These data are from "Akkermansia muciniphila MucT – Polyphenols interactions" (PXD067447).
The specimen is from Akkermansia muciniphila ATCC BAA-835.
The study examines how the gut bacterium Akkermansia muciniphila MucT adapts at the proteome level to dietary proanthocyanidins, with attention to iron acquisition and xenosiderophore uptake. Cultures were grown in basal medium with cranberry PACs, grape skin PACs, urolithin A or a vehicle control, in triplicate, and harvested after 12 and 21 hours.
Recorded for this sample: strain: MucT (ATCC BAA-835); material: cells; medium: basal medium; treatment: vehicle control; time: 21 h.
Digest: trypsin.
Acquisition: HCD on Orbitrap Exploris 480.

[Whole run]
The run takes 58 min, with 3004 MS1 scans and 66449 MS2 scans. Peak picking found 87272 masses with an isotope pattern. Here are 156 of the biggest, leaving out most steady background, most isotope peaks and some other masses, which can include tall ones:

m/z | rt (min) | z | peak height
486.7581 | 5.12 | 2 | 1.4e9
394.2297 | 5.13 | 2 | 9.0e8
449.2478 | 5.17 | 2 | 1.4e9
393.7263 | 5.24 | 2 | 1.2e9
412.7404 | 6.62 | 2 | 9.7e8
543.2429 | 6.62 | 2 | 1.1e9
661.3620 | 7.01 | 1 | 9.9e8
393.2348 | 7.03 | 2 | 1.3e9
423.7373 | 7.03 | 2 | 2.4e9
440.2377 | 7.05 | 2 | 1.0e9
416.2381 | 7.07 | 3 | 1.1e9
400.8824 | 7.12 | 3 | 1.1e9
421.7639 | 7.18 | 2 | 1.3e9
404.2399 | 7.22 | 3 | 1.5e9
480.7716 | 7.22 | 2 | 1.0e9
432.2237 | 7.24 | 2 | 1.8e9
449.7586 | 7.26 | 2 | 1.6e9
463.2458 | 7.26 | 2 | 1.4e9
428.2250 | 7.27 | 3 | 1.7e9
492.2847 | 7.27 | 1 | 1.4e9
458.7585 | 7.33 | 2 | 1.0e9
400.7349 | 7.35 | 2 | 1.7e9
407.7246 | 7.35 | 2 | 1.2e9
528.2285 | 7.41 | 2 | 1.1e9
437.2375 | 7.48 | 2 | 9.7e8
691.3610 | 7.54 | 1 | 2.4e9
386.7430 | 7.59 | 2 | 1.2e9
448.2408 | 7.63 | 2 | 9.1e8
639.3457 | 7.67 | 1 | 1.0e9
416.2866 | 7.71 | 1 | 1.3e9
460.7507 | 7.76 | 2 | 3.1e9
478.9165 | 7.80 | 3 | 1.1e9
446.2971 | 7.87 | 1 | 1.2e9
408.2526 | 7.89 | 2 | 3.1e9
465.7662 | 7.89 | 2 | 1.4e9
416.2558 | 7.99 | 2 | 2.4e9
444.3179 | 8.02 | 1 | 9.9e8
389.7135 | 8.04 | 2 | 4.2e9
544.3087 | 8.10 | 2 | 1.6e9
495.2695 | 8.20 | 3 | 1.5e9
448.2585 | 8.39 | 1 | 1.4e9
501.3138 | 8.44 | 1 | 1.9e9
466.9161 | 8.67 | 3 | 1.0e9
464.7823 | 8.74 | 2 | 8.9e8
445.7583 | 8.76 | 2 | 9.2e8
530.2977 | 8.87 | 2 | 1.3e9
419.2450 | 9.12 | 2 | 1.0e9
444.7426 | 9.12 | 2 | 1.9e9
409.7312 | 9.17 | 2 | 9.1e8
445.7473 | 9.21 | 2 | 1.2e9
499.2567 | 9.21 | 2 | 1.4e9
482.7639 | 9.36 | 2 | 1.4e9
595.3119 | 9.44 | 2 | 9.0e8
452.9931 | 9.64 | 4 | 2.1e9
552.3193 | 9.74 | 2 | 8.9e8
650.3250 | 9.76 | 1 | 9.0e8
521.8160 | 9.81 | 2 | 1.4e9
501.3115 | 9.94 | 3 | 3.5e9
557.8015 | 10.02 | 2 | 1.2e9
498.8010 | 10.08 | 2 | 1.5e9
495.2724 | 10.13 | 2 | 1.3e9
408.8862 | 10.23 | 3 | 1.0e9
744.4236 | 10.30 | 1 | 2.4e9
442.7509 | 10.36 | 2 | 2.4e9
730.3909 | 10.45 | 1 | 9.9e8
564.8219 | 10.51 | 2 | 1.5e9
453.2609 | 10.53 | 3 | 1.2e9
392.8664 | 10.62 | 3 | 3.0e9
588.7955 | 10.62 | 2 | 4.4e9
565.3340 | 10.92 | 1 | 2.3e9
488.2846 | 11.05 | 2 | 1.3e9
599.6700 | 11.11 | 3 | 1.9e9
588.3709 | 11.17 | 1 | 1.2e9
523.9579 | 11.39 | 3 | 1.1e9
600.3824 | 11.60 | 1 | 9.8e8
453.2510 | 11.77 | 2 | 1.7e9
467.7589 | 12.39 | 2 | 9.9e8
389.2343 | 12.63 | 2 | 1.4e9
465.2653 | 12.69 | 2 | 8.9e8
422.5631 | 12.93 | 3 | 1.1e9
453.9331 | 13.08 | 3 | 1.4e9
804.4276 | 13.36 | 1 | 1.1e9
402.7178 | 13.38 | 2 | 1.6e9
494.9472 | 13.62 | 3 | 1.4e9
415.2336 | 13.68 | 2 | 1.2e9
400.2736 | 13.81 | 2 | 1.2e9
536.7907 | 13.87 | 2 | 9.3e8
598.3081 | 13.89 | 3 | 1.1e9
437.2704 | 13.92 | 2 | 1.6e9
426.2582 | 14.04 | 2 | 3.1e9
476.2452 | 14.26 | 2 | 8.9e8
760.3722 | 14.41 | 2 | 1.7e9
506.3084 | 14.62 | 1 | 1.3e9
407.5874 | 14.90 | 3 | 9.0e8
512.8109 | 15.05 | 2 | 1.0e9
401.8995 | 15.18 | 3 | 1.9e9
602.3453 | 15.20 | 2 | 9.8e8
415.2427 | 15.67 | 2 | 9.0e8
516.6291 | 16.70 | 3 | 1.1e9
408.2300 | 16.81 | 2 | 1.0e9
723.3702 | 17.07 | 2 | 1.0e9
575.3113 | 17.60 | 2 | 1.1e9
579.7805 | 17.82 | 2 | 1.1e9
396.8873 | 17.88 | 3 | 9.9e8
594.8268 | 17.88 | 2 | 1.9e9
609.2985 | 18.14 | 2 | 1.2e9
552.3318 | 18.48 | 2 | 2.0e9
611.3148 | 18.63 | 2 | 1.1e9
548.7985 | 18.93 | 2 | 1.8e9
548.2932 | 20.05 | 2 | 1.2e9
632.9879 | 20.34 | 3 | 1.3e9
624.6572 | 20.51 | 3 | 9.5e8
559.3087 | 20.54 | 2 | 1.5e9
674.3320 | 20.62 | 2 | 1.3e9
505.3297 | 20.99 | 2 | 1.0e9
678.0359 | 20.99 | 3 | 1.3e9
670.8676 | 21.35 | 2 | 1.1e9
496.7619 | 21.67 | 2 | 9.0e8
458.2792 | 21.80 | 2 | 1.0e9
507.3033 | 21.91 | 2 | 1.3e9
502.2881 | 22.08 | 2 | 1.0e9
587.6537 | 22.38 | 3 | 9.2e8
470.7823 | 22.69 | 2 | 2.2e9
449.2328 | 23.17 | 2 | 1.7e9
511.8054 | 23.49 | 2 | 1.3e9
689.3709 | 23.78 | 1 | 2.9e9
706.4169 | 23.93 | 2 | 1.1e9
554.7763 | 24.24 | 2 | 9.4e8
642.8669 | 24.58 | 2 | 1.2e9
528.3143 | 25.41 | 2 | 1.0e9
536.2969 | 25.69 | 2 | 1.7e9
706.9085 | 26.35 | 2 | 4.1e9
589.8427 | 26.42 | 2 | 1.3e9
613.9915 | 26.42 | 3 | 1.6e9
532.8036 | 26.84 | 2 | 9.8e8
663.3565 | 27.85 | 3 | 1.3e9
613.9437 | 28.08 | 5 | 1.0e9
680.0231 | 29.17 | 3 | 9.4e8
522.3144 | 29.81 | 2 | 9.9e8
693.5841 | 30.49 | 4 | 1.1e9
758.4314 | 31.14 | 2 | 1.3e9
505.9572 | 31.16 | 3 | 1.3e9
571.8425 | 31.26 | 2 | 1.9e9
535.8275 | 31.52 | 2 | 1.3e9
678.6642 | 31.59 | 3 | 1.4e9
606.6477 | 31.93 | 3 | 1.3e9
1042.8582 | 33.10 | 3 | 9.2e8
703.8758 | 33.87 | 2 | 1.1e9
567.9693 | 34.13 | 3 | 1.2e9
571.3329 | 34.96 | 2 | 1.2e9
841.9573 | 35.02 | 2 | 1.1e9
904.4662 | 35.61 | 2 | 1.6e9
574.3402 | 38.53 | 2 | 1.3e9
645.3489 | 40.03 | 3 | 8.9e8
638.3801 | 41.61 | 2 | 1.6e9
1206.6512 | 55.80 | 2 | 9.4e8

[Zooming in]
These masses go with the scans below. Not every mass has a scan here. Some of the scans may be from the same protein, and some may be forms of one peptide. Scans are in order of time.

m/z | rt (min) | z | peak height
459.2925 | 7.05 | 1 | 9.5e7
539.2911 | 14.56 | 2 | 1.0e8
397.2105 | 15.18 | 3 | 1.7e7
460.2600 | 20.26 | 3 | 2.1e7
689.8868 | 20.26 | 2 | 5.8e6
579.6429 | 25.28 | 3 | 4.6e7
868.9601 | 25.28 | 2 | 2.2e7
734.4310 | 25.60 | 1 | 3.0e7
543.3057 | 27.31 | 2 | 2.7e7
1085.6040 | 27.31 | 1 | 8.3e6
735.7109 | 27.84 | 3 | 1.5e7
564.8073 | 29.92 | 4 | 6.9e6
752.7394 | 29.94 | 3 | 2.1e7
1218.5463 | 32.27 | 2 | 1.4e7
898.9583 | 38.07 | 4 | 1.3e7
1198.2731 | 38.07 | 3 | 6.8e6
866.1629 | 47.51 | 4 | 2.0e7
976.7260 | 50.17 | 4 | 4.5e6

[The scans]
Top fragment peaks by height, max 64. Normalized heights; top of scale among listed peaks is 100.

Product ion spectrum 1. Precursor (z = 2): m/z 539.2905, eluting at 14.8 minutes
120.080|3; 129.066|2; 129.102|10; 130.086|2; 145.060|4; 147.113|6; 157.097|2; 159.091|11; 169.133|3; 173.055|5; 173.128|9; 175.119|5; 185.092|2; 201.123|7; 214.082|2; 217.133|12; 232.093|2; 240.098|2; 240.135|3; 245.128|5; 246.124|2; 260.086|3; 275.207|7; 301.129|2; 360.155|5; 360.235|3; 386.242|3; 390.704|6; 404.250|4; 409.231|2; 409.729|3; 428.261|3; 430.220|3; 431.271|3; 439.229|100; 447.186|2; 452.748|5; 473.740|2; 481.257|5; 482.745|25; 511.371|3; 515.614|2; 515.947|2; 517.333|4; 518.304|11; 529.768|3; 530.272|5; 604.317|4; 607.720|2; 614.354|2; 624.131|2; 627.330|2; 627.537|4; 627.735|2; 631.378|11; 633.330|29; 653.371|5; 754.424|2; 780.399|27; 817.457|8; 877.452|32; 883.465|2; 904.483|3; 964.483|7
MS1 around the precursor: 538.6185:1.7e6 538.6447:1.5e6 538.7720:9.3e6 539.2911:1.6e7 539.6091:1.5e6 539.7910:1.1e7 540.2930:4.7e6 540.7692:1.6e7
Leading candidate: ISPFDSAGKR [99%]
From: Peptide chain release factor 2 (prfB, A0A2N8II65)
Peak labels: 120.080 immonium F | 129.066 internal-AG | 157.097 internal-SP-CO | 173.128 a2 | 175.119 y1 | 185.092 internal-SP | 201.123 b2 | 217.133 internal-PF-CO | 245.128 internal-PF | 360.155 internal-PFD | 360.235 y3 | 390.704 y7^2 | 430.220 y8-H2O^2 | 431.271 y4 | 439.229 y8^2 | 447.186 internal-SPFD | 473.740 y9-H2O^2 | 482.745 y9^2 | 518.304 y5 | 633.330 y6 | 780.399 y7 | 877.452 y8 | 964.483 y9
Probably mixed in: DGSWNIEKK [z=2] - 147.113 y1 | 173.055 b2 | 260.086 b3 | 275.207 y2 | 404.250 y3 | 517.333 y4 | 631.378 y5 | 817.457 y6 | 904.483 y7

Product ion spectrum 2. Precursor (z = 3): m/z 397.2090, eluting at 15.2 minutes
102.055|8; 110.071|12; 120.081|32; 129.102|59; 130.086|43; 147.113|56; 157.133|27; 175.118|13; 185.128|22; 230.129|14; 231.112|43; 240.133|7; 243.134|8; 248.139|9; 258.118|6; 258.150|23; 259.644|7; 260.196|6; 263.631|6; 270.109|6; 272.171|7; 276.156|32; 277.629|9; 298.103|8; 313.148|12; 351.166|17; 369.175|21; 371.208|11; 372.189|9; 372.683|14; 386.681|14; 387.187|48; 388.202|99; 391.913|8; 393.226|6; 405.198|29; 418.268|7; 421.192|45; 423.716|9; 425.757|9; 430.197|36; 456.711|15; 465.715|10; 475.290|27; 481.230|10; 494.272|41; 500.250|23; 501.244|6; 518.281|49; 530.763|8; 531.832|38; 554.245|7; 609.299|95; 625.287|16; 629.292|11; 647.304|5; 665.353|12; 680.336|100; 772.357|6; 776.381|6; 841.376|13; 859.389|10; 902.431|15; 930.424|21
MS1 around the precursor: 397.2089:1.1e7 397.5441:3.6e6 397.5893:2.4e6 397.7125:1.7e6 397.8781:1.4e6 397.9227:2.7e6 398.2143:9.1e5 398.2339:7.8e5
Leading candidate: HRMEAFSALK [99%]
From: Peptide chain release factor 2 (prfB, A0A2N8II65)
Peak labels: 102.055 immonium E | 110.071 immonium H | 120.081 immonium F | 129.102 y1-H2O | 130.086 y1-NH3 | 147.113 y1 | 260.196 y2 | 276.156 b2-H2O | 277.629 b4^2 | 313.148 b5^2 | 386.681 b6^2 | 418.268 y4 | 421.192 b7-H2O^2 | 430.197 b7^2 | 456.711 b8-H2O^2 | 465.715 b8^2 | 554.245 b4 | 625.287 b5 | 772.357 b6 | 841.376 b7-H2O | 859.389 b7 | 902.431 a8 | 930.424 b8

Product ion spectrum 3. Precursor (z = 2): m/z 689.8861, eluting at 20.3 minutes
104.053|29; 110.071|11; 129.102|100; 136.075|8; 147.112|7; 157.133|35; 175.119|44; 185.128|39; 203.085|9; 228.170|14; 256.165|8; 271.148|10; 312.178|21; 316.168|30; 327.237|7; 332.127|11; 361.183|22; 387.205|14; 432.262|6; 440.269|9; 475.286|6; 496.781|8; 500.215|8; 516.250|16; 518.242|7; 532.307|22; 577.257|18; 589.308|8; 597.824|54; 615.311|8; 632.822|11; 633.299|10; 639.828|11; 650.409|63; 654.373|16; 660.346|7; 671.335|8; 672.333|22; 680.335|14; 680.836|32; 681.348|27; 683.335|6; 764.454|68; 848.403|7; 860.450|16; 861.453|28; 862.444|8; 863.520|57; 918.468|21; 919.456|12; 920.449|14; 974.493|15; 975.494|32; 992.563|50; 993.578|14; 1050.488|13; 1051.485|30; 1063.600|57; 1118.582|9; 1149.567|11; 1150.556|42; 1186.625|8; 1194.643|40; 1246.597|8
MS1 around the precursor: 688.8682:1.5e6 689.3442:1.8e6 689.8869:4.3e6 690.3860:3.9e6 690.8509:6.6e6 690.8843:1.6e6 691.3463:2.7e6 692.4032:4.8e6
Leading candidate: ALMAEVNPLKHR [99%]
From: Peptide chain release factor 2 (prfB, A0A2N8II65)
Peak labels: 104.053 immonium M | 110.071 immonium H | 157.133 a2 | 175.119 y1 | 185.128 b2 | 203.085 internal-MA | 312.178 y2 | 316.168 b3 | 332.127 internal-MAE | 387.205 b4 | 432.262 y7^2 | 440.269 y3 | 496.781 y8^2 | 516.250 b5 | 532.307 y9^2 | 589.308 y10-NH3^2 | 597.824 y10^2 | 615.311 b6 | 650.409 y5 | 654.373 y11^2 | 764.454 y6 | 863.520 y7 | 992.563 y8 | 1063.600 y9 | 1194.643 y10

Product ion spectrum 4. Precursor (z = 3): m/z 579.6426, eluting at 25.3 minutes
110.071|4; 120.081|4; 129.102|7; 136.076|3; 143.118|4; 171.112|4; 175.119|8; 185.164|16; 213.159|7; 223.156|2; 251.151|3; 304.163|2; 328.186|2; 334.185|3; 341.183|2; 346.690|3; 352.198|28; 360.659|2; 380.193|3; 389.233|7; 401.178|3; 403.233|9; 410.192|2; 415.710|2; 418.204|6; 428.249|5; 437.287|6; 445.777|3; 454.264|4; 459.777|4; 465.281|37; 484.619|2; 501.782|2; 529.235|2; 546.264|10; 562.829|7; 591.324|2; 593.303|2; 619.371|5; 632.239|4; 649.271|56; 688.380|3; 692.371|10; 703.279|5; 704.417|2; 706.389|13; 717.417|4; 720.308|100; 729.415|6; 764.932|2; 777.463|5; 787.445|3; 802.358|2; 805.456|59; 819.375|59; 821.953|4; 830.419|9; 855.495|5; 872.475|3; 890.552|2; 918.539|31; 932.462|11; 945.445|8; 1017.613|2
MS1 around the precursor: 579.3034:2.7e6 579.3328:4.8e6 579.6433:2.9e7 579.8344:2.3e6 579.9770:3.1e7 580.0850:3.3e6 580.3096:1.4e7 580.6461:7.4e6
Leading candidate: ITHIPSGVIVACQNER [99%]
From: Peptide chain release factor 2 (prfB, A0A2N8II65)
Peak labels: 110.071 immonium H | 143.118 internal-VA-CO | 171.112 internal-VA | 175.119 y1 | 185.164 internal-VI-CO | 213.159 internal-VI | 223.156 internal-HI-CO | 251.151 internal-HI | 304.163 y2 | 334.185 b3-H2O | 341.183 internal-PSGV | 352.198 b3 | 360.659 y6^2 | 401.178 y3-NH3 | 403.233 b8^2 | 410.192 y7^2 | 418.204 y3 | 437.287 a4 | 454.264 internal-PSGVI | 459.777 b9^2 | 465.281 b4 | 529.235 y4-NH3 | 546.264 y4 | 632.239 y5-NH3 | 649.271 y5 | 688.380 b7-H2O | 703.279 y6-NH3 | 706.389 b7 | 720.308 y6 | 777.463 a8 | 787.445 b8-H2O | 802.358 y7-NH3 | 805.456 b8 | 819.375 y7 | 918.539 b9 | 932.462 y8 | 1017.613 b10

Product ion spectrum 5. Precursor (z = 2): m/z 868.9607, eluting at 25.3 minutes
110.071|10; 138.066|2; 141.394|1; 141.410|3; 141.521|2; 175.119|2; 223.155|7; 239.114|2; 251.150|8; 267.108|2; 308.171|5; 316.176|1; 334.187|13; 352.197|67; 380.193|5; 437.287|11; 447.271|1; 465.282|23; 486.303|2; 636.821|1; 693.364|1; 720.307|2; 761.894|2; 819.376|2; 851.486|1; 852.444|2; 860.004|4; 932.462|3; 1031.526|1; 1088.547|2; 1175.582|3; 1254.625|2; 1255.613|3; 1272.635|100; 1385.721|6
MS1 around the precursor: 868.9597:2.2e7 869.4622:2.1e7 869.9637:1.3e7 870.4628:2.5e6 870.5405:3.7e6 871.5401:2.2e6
Same neutral mass as scan 4, in a different charge state and at about the same time. The peaks in common include that scan's b3, b4, y1, y6, y7 and y8.
Leading candidate: ITHIPSGVIVACQNER [99%]
From: Peptide chain release factor 2 (prfB, A0A2N8II65)
Peak labels: 110.071 immonium H | 175.119 y1 | 223.155 internal-HI-CO | 239.114 internal-TH | 251.150 internal-HI | 334.187 b3-H2O | 352.197 b3 | 437.287 a4 | 447.271 b4-H2O | 465.282 b4 | 636.821 y12^2 | 693.364 y13^2 | 720.307 y6 | 761.894 y14^2 | 819.376 y7 | 932.462 y8 | 1031.526 y9 | 1088.547 y10 | 1175.582 y11 | 1254.625 y12-H2O | 1255.613 y12-NH3 | 1272.635 y12 | 1385.721 y13

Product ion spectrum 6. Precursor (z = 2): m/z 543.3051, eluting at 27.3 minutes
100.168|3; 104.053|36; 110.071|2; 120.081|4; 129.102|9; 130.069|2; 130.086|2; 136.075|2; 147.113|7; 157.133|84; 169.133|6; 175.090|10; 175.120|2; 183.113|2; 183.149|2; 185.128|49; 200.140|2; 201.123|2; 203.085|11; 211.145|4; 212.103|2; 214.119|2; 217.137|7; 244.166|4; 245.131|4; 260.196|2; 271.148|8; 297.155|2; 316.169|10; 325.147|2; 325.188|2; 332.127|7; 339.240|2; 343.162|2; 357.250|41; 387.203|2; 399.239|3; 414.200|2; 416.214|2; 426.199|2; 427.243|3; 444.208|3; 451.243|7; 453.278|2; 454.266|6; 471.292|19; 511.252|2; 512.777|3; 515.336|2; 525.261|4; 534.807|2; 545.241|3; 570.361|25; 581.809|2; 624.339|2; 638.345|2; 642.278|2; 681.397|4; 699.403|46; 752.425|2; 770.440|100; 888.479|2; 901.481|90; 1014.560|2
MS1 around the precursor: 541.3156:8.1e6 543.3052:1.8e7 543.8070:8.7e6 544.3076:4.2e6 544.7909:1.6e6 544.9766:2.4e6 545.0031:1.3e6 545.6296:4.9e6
Relative to scan 3, this peptide measures about 293.16 Da lighter. Shared peaks include scan 3's b2, b3 and b4. Moved by the same mass: that scan's y5 to 357.250 (y3 here), y6 to 471.292 (y4 here), y7 to 570.361 (y5 here), y8 to 699.403 (y6 here), y9 to 770.440 (y7 here).
Leading candidate: ALMAEVNPLK [99%]
From: Peptide chain release factor 2 (prfB, A0A2N8II65)
Peak labels: 104.053 immonium M | 129.102 y1-H2O | 130.086 y1-NH3 | 147.113 y1 | 157.133 a2 | 175.090 internal-MA-CO | 183.149 internal-PL-CO | 185.128 b2 | 203.085 internal-MA | 211.145 internal-PL | 212.103 internal-NP | 214.119 internal-VN | 217.137 internal-LM-CO | 245.131 internal-LM | 260.196 y2 | 316.169 b3 | 325.147 internal-EVN-H2O | 325.188 internal-NPL | 332.127 internal-MAE | 339.240 y3-H2O | 343.162 internal-EVN | 357.250 y3 | 387.203 b4 | 414.200 internal-AEVN | 451.243 y8^2 | 453.278 y4-H2O | 454.266 y4-NH3 | 471.292 y4 | 570.361 y5 | 681.397 y6-H2O | 699.403 y6 | 752.425 y7-H2O | 770.440 y7 | 901.481 y8 | 1014.560 y9

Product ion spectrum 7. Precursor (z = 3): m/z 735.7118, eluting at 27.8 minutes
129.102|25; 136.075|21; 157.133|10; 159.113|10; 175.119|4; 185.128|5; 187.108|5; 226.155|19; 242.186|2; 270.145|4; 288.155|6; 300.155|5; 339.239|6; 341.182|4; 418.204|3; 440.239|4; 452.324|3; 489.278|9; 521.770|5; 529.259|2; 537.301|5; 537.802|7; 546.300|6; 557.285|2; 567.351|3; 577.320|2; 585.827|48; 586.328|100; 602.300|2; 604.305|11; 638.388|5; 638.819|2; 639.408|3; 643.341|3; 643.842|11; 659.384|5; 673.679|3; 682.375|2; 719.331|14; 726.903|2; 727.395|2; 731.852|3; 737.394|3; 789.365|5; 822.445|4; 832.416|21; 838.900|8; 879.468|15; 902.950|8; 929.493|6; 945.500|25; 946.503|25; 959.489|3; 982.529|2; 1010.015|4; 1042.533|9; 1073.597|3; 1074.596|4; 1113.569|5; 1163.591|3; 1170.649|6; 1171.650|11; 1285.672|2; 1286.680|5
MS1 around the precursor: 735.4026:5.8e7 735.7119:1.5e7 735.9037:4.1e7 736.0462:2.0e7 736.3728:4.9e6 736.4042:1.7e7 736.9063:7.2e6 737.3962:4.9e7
Leading candidate: SVTLKVDGEYAYGYLKNER [99%]
From: Peptide chain release factor 2 (prfB, A0A2N8II65)
Peak labels: 136.075 immonium Y | 159.113 a2 | 175.119 y1 | 187.108 b2 | 270.145 b3-H2O | 288.155 b3 | 418.204 y3 | 440.239 y7^2 | 521.770 y8^2 | 546.300 y4 | 557.285 y9^2 | 638.819 y10^2 | 659.384 y5 | 673.679 y17^3 | 731.852 y12^2 | 789.365 y13^2 | 822.445 y6 | 838.900 y14^2 | 879.468 y7 | 902.950 y15^2 | 929.493 b9 | 959.489 y16^2 | 1010.015 y17^2 | 1042.533 y8 | 1113.569 y9 | 1163.591 b11
Probably mixed in: AIDPKLIDDLNSR [z=2] - 185.128 b2 | 300.155 b3 | 489.278 y4 | 604.305 y5 | 638.388 b6 | 719.331 y6 | 832.416 y7 | 945.500 y8 | 1073.597 y9 | 1170.649 y10 | 1285.672 y11

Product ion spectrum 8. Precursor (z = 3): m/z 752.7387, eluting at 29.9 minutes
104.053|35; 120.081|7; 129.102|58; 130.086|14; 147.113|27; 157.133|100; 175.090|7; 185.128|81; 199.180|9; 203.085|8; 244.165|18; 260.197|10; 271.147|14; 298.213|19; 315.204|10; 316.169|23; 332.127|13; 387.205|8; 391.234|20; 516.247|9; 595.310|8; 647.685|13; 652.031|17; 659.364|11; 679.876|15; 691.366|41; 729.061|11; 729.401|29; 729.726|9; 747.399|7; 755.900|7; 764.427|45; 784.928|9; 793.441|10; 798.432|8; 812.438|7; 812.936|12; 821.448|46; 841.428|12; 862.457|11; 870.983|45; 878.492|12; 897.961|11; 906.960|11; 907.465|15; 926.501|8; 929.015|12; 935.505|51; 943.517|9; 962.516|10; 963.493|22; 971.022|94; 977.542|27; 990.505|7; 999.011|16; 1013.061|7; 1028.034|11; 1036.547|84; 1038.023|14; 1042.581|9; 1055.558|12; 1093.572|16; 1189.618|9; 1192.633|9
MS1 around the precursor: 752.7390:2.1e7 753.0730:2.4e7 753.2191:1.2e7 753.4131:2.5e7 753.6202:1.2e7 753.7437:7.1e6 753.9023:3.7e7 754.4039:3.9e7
Compared with scan 3, the neutral mass is about 877.44 Da heavier. Recurring here: that scan's b2, b3, b4 and b5. Shifted by that mass, divided by the ion's charge: scan 3's y2 to 1189.618 (y10 here), y7^2 to 870.983 (y15^2 here), y8^2 to 935.505 (y16^2 here), y9^2 to 971.022 (y17^2 here), y10^2 to 1036.547 (y18^2 here).
Leading candidate: ALMAEVNPLKHRMEAFSALK [99%]
From: Peptide chain release factor 2 (prfB, A0A2N8II65)
Peak labels: 104.053 immonium M | 120.081 immonium F | 129.102 y1-H2O | 130.086 y1-NH3 | 147.113 y1 | 157.133 a2 | 175.090 internal-MA-CO | 185.128 b2 | 203.085 internal-MA | 260.197 y2 | 316.169 b3 | 332.127 internal-MAE | 387.205 b4 | 516.247 b5 | 595.310 y10^2 | 647.685 y17^3 | 659.364 y11^2 | 691.366 y18^3 | 729.061 y19^3 | 747.399 y7-H2O | 764.427 y13^2 | 812.438 y14-H2O^2 | 812.936 y14-NH3^2 | 821.448 y14^2 | 870.983 y15^2 | 926.501 y16-H2O^2 | 935.505 y16^2 | 962.516 y17-NH3^2 | 963.493 b17^2 | 971.022 y17^2 | 990.505 b18-NH3^2 | 999.011 b18^2 | 1028.034 y18-NH3^2 | 1036.547 y18^2 | 1055.558 b19^2 | 1189.618 y10

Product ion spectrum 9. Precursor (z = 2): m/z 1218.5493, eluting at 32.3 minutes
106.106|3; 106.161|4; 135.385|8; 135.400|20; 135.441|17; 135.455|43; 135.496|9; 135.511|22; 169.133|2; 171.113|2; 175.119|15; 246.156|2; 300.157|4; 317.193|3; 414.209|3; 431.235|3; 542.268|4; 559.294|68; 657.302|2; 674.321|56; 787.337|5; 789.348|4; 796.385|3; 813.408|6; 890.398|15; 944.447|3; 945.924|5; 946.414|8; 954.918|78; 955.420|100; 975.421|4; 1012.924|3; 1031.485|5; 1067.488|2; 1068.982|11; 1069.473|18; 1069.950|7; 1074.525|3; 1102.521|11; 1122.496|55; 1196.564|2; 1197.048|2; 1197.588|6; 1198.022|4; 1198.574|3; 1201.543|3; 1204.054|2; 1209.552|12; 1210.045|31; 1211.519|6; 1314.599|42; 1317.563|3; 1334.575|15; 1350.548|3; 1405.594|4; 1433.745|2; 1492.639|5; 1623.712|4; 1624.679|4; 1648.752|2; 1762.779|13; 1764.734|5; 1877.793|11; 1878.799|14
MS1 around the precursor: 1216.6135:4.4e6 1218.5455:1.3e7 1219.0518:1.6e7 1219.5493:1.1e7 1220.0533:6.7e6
Leading candidate: VAELDERMSAPDFWDDQNAAR [99%]
From: Peptide chain release factor 2 (prfB, A0A2N8II65)
Peak labels: 171.113 b2 | 175.119 y1 | 246.156 y2 | 300.157 b3 | 317.193 y3 | 414.209 y4-NH3 | 431.235 y4 | 542.268 y5-NH3 | 559.294 y5 | 657.302 b6 | 674.321 y6 | 789.348 y7 | 796.385 b7-NH3 | 813.408 b7 | 890.398 y15^2 | 944.447 b8 | 946.414 y16-NH3^2 | 954.918 y16^2 | 955.420 y16^2 13C | 975.421 y8 | 1031.485 b9 | 1068.982 y18^2 | 1074.525 a10 | 1102.521 b10 | 1122.496 y9 | 1209.552 p-H2O^2 | 1210.045 p-NH3^2 | 1314.599 b12 | 1317.563 y11-NH3 | 1334.575 y11 | 1492.639 y13 | 1762.779 b15 | 1877.793 b16 | 1878.799 b16 13C

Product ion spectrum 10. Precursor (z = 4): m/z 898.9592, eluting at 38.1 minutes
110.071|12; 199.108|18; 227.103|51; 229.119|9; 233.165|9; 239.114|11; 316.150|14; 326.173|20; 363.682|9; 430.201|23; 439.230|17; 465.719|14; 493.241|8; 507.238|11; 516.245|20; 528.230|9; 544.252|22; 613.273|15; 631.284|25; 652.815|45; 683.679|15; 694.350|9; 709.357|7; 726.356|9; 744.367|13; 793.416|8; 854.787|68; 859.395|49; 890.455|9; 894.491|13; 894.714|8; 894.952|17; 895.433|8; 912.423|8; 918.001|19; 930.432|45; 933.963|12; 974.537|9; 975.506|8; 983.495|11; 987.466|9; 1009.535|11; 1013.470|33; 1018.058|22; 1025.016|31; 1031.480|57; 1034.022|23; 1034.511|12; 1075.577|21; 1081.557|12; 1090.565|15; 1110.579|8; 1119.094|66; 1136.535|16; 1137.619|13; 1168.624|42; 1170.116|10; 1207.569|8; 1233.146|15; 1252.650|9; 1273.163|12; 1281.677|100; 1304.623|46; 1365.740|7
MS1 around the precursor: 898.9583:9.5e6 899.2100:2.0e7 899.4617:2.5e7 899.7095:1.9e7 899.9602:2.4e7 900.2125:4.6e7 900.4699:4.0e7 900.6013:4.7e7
Leading candidate: HTSFASLDATPEVSDSINIEILDKDLKVDTYR [99%]
From: Peptide chain release factor 2 (prfB, A0A2N8II65)
Peak labels: 110.071 immonium H | 199.108 internal-TP | 227.103 internal-PE | 229.119 internal-LD | 239.114 b2 | 316.150 b6^2 | 326.173 internal-PEV | 363.682 b7-H2O^2 | 430.201 b8^2 | 439.230 y3 | 465.719 b9^2 | 507.238 b10-H2O^2 | 516.245 b10^2 | 528.230 internal-PEVSD | 544.252 b5 | 613.273 b6-H2O | 631.284 b6 | 726.356 b7-H2O | 744.367 b7 | 854.787 y22^3 | 859.395 b8 | 912.423 b9-H2O | 918.001 y15^2 | 930.432 b9 | 974.537 y16^2 | 1009.535 y8 | 1013.470 b10-H2O | 1018.058 y17^2 | 1031.480 b10 | 1075.577 y18^2 | 1110.579 y19-NH3^2 | 1119.094 y19^2 | 1137.619 y9 | 1168.624 y20^2 | 1233.146 y21^2 | 1252.650 y10 | 1273.163 y22-NH3^2 | 1281.677 y22^2 | 1365.740 y11

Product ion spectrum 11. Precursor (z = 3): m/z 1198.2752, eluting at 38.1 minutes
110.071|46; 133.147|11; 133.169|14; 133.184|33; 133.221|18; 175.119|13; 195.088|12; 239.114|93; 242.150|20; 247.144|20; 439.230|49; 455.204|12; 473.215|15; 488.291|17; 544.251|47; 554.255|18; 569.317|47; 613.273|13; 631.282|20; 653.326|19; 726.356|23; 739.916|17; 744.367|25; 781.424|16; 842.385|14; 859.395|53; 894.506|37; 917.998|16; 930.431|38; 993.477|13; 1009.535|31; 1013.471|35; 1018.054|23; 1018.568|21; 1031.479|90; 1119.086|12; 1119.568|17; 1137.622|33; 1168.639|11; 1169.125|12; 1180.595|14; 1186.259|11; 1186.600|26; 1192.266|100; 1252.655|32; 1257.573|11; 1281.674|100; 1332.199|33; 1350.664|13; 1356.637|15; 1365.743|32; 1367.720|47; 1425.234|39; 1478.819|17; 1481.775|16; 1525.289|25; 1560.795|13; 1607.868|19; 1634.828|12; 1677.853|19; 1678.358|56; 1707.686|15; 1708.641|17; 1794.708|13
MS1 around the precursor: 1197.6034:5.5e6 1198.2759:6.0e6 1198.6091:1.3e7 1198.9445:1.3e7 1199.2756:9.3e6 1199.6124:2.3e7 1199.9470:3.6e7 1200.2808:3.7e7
Same neutral mass as scan 10, at another charge and at about the same time. The peaks in common include that scan's y8, y9, y10, y11, y15^2, y17^2, y19^2 and y22^2.
Leading candidate: HTSFASLDATPEVSDSINIEILDKDLKVDTYR [99%]
From: Peptide chain release factor 2 (prfB, A0A2N8II65)
Peak labels: 110.071 immonium H | 175.119 y1 | 239.114 b2 | 439.230 y3 | 455.204 b4-H2O | 473.215 b4 | 544.251 b5 | 554.255 y4 | 569.317 y9^2 | 613.273 b6-H2O | 631.282 b6 | 653.326 y5 | 726.356 b7-H2O | 739.916 y12^2 | 744.367 b7 | 781.424 y6 | 859.395 b8 | 894.506 y7 | 917.998 y15^2 | 930.431 b9 | 993.477 b19^2 | 1009.535 y8 | 1013.471 b10-H2O | 1018.054 y17^2 | 1031.479 b10 | 1119.086 y19^2 | 1137.622 y9 | 1192.266 p-H2O^3 | 1252.655 y10 | 1257.573 b12 | 1281.674 y22^2 | 1332.199 y23^2 | 1356.637 b13 | 1365.743 y11 | 1367.720 y24^2 | 1425.234 y25^2 | 1478.819 y12 | 1481.775 y26^2 | 1525.289 y27^2 | 1560.795 y28^2 | 1607.868 y13 | 1677.853 y30^2 | 1678.358 y30^2 13C

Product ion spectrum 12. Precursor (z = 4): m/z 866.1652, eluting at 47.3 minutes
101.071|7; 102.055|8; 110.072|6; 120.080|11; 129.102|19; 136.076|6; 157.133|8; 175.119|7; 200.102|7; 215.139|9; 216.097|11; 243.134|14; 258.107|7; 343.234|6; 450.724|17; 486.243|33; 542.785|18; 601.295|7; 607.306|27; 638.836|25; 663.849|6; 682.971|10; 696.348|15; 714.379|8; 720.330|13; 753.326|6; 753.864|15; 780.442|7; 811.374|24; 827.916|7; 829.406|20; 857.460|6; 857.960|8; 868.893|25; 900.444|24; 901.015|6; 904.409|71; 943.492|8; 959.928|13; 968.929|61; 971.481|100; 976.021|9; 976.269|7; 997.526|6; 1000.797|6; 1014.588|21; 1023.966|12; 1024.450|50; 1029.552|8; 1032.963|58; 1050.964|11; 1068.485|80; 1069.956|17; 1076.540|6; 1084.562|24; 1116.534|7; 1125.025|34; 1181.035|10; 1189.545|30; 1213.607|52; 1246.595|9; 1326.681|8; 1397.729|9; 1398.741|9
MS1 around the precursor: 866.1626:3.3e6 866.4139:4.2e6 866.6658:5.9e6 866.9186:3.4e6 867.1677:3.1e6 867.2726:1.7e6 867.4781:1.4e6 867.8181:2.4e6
Leading candidate: SRLEDIDAAIELAQEADDDDLGREAVEEFAR [99%]
From: Peptide chain release factor 2 (prfB, A0A2N8II65)
Peak labels: 101.071 immonium Q | 102.055 immonium E | 120.080 immonium F | 175.119 y1 | 200.102 internal-AQ | 215.139 internal-LE-CO | 243.134 internal-LE | 258.107 internal-QE | 450.724 b8^2 | 486.243 b9^2 | 542.785 b10^2 | 601.295 b5 | 607.306 b11^2 | 638.836 y11^2 | 663.849 b12^2 | 696.348 y12^2 | 714.379 b6 | 753.864 y13^2 | 811.374 y14^2 | 827.916 b15^2 | 829.406 b7 | 868.893 y15^2 | 900.444 b8 | 904.409 y16^2 | 959.928 y17-H2O^2 | 968.929 y17^2 | 971.481 b9 | 1024.450 y18-NH3^2 | 1032.963 y18^2 | 1068.485 y19^2 | 1084.562 b10 | 1125.025 y20^2 | 1181.035 y21-NH3^2 | 1189.545 y21^2 | 1213.607 b11 | 1326.681 b12 | 1397.729 b13 | 1398.741 b13 13C

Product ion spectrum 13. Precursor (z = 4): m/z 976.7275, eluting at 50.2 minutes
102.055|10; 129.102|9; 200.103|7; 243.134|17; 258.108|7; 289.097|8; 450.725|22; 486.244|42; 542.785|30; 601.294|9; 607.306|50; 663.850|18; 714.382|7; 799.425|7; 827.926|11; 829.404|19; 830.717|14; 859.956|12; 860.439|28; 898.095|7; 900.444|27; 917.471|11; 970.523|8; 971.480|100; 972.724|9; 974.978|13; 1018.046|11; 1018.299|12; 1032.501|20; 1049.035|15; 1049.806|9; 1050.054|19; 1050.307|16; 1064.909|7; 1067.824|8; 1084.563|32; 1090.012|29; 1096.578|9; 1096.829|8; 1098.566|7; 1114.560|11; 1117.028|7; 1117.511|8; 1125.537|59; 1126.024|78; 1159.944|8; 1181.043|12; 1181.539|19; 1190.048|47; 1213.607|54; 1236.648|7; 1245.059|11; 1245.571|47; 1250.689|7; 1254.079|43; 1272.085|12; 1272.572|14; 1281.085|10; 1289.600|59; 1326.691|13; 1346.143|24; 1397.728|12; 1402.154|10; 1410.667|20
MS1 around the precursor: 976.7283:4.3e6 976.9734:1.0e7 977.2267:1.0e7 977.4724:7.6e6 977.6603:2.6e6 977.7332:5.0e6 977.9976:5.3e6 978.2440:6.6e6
Compared with scan 12, the neutral mass is about 442.25 Da heavier. Recurring here: scan 12's b10, b10^2, b11, b11^2, b12, b12^2, b13 and b15^2. Moved by the same mass, divided by the ion's charge: scan 12's y11^2 to 859.956 (y14^2 here), y12^2 to 917.471 (y15^2 here), y13^2 to 974.978 (y16^2 here), y14^2 to 1032.501 (y17^2 here), y15^2 to 1090.012 (y18^2 here).
Leading candidate: SRLEDIDAAIELAQEADDDDLGREAVEEFARWQK [90%]
From: Peptide chain release factor 2 (prfB, A0A2N8II65)
Peak labels: 102.055 immonium E | 129.102 y1-H2O | 200.103 internal-AQ | 243.134 internal-LE | 258.108 internal-QE | 450.725 b8^2 | 486.244 b9^2 | 542.785 b10^2 | 601.294 b5 | 607.306 b11^2 | 663.850 b12^2 | 714.382 b6 | 827.926 b15^2 | 829.404 b7 | 859.956 y14^2 | 900.444 b8 | 917.471 y15^2 | 971.480 b9 | 974.978 y16^2 | 1032.501 y17^2 | 1084.563 b10 | 1090.012 y18^2 | 1117.028 y19-NH3^2 | 1125.537 y19^2 | 1181.043 y20-H2O^2 | 1181.539 y20-NH3^2 | 1190.048 y20^2 | 1213.607 b11 | 1245.059 y21-H2O^2 | 1245.571 y21-NH3^2 | 1254.079 y21^2 | 1281.085 y22-NH3^2 | 1289.600 y22^2 | 1326.691 b12 | 1346.143 y23^2 | 1397.728 b13 | 1402.154 y24-NH3^2 | 1410.667 y24^2

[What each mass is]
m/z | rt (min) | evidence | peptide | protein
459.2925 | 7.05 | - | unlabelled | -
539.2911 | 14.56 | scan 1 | ISPFDSAGKR | prfB
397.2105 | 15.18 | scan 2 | HRMEAFSALK | prfB
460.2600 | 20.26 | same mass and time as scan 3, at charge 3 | ALMAEVNPLKHR | prfB
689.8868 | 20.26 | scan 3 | ALMAEVNPLKHR | prfB
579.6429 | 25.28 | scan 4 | ITHIPSGVIVACQNER | prfB
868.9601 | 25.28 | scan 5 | ITHIPSGVIVACQNER | prfB
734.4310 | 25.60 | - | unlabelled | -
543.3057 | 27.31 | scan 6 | ALMAEVNPLK | prfB
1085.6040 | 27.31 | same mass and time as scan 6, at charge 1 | ALMAEVNPLK | prfB
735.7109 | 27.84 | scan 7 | SVTLKVDGEYAYGYLKNER | prfB
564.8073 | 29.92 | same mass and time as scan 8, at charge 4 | ALMAEVNPLKHRMEAFSALK | prfB
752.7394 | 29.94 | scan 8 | ALMAEVNPLKHRMEAFSALK | prfB
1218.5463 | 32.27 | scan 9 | VAELDERMSAPDFWDDQNAAR | prfB
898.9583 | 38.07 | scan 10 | HTSFASLDATPEVSDSINIEILDKDLKVDTYR | prfB
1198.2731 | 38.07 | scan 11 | HTSFASLDATPEVSDSINIEILDKDLKVDTYR | prfB
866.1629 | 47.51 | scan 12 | SRLEDIDAAIELAQEADDDDLGREAVEEFAR | prfB
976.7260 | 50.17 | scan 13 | SRLEDIDAAIELAQEADDDDLGREAVEEFARWQK | prfB

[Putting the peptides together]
- Scans 1, 2, 3, 4, 5, 6, 7, 8, 9, 10, 11, 12 and 13: 11 peptides of Peptide chain release factor 2 (prfB, A0A2N8II65). These scans cover residues 32-106, 176-194, 202-243 and 261-276 of its 367 residues.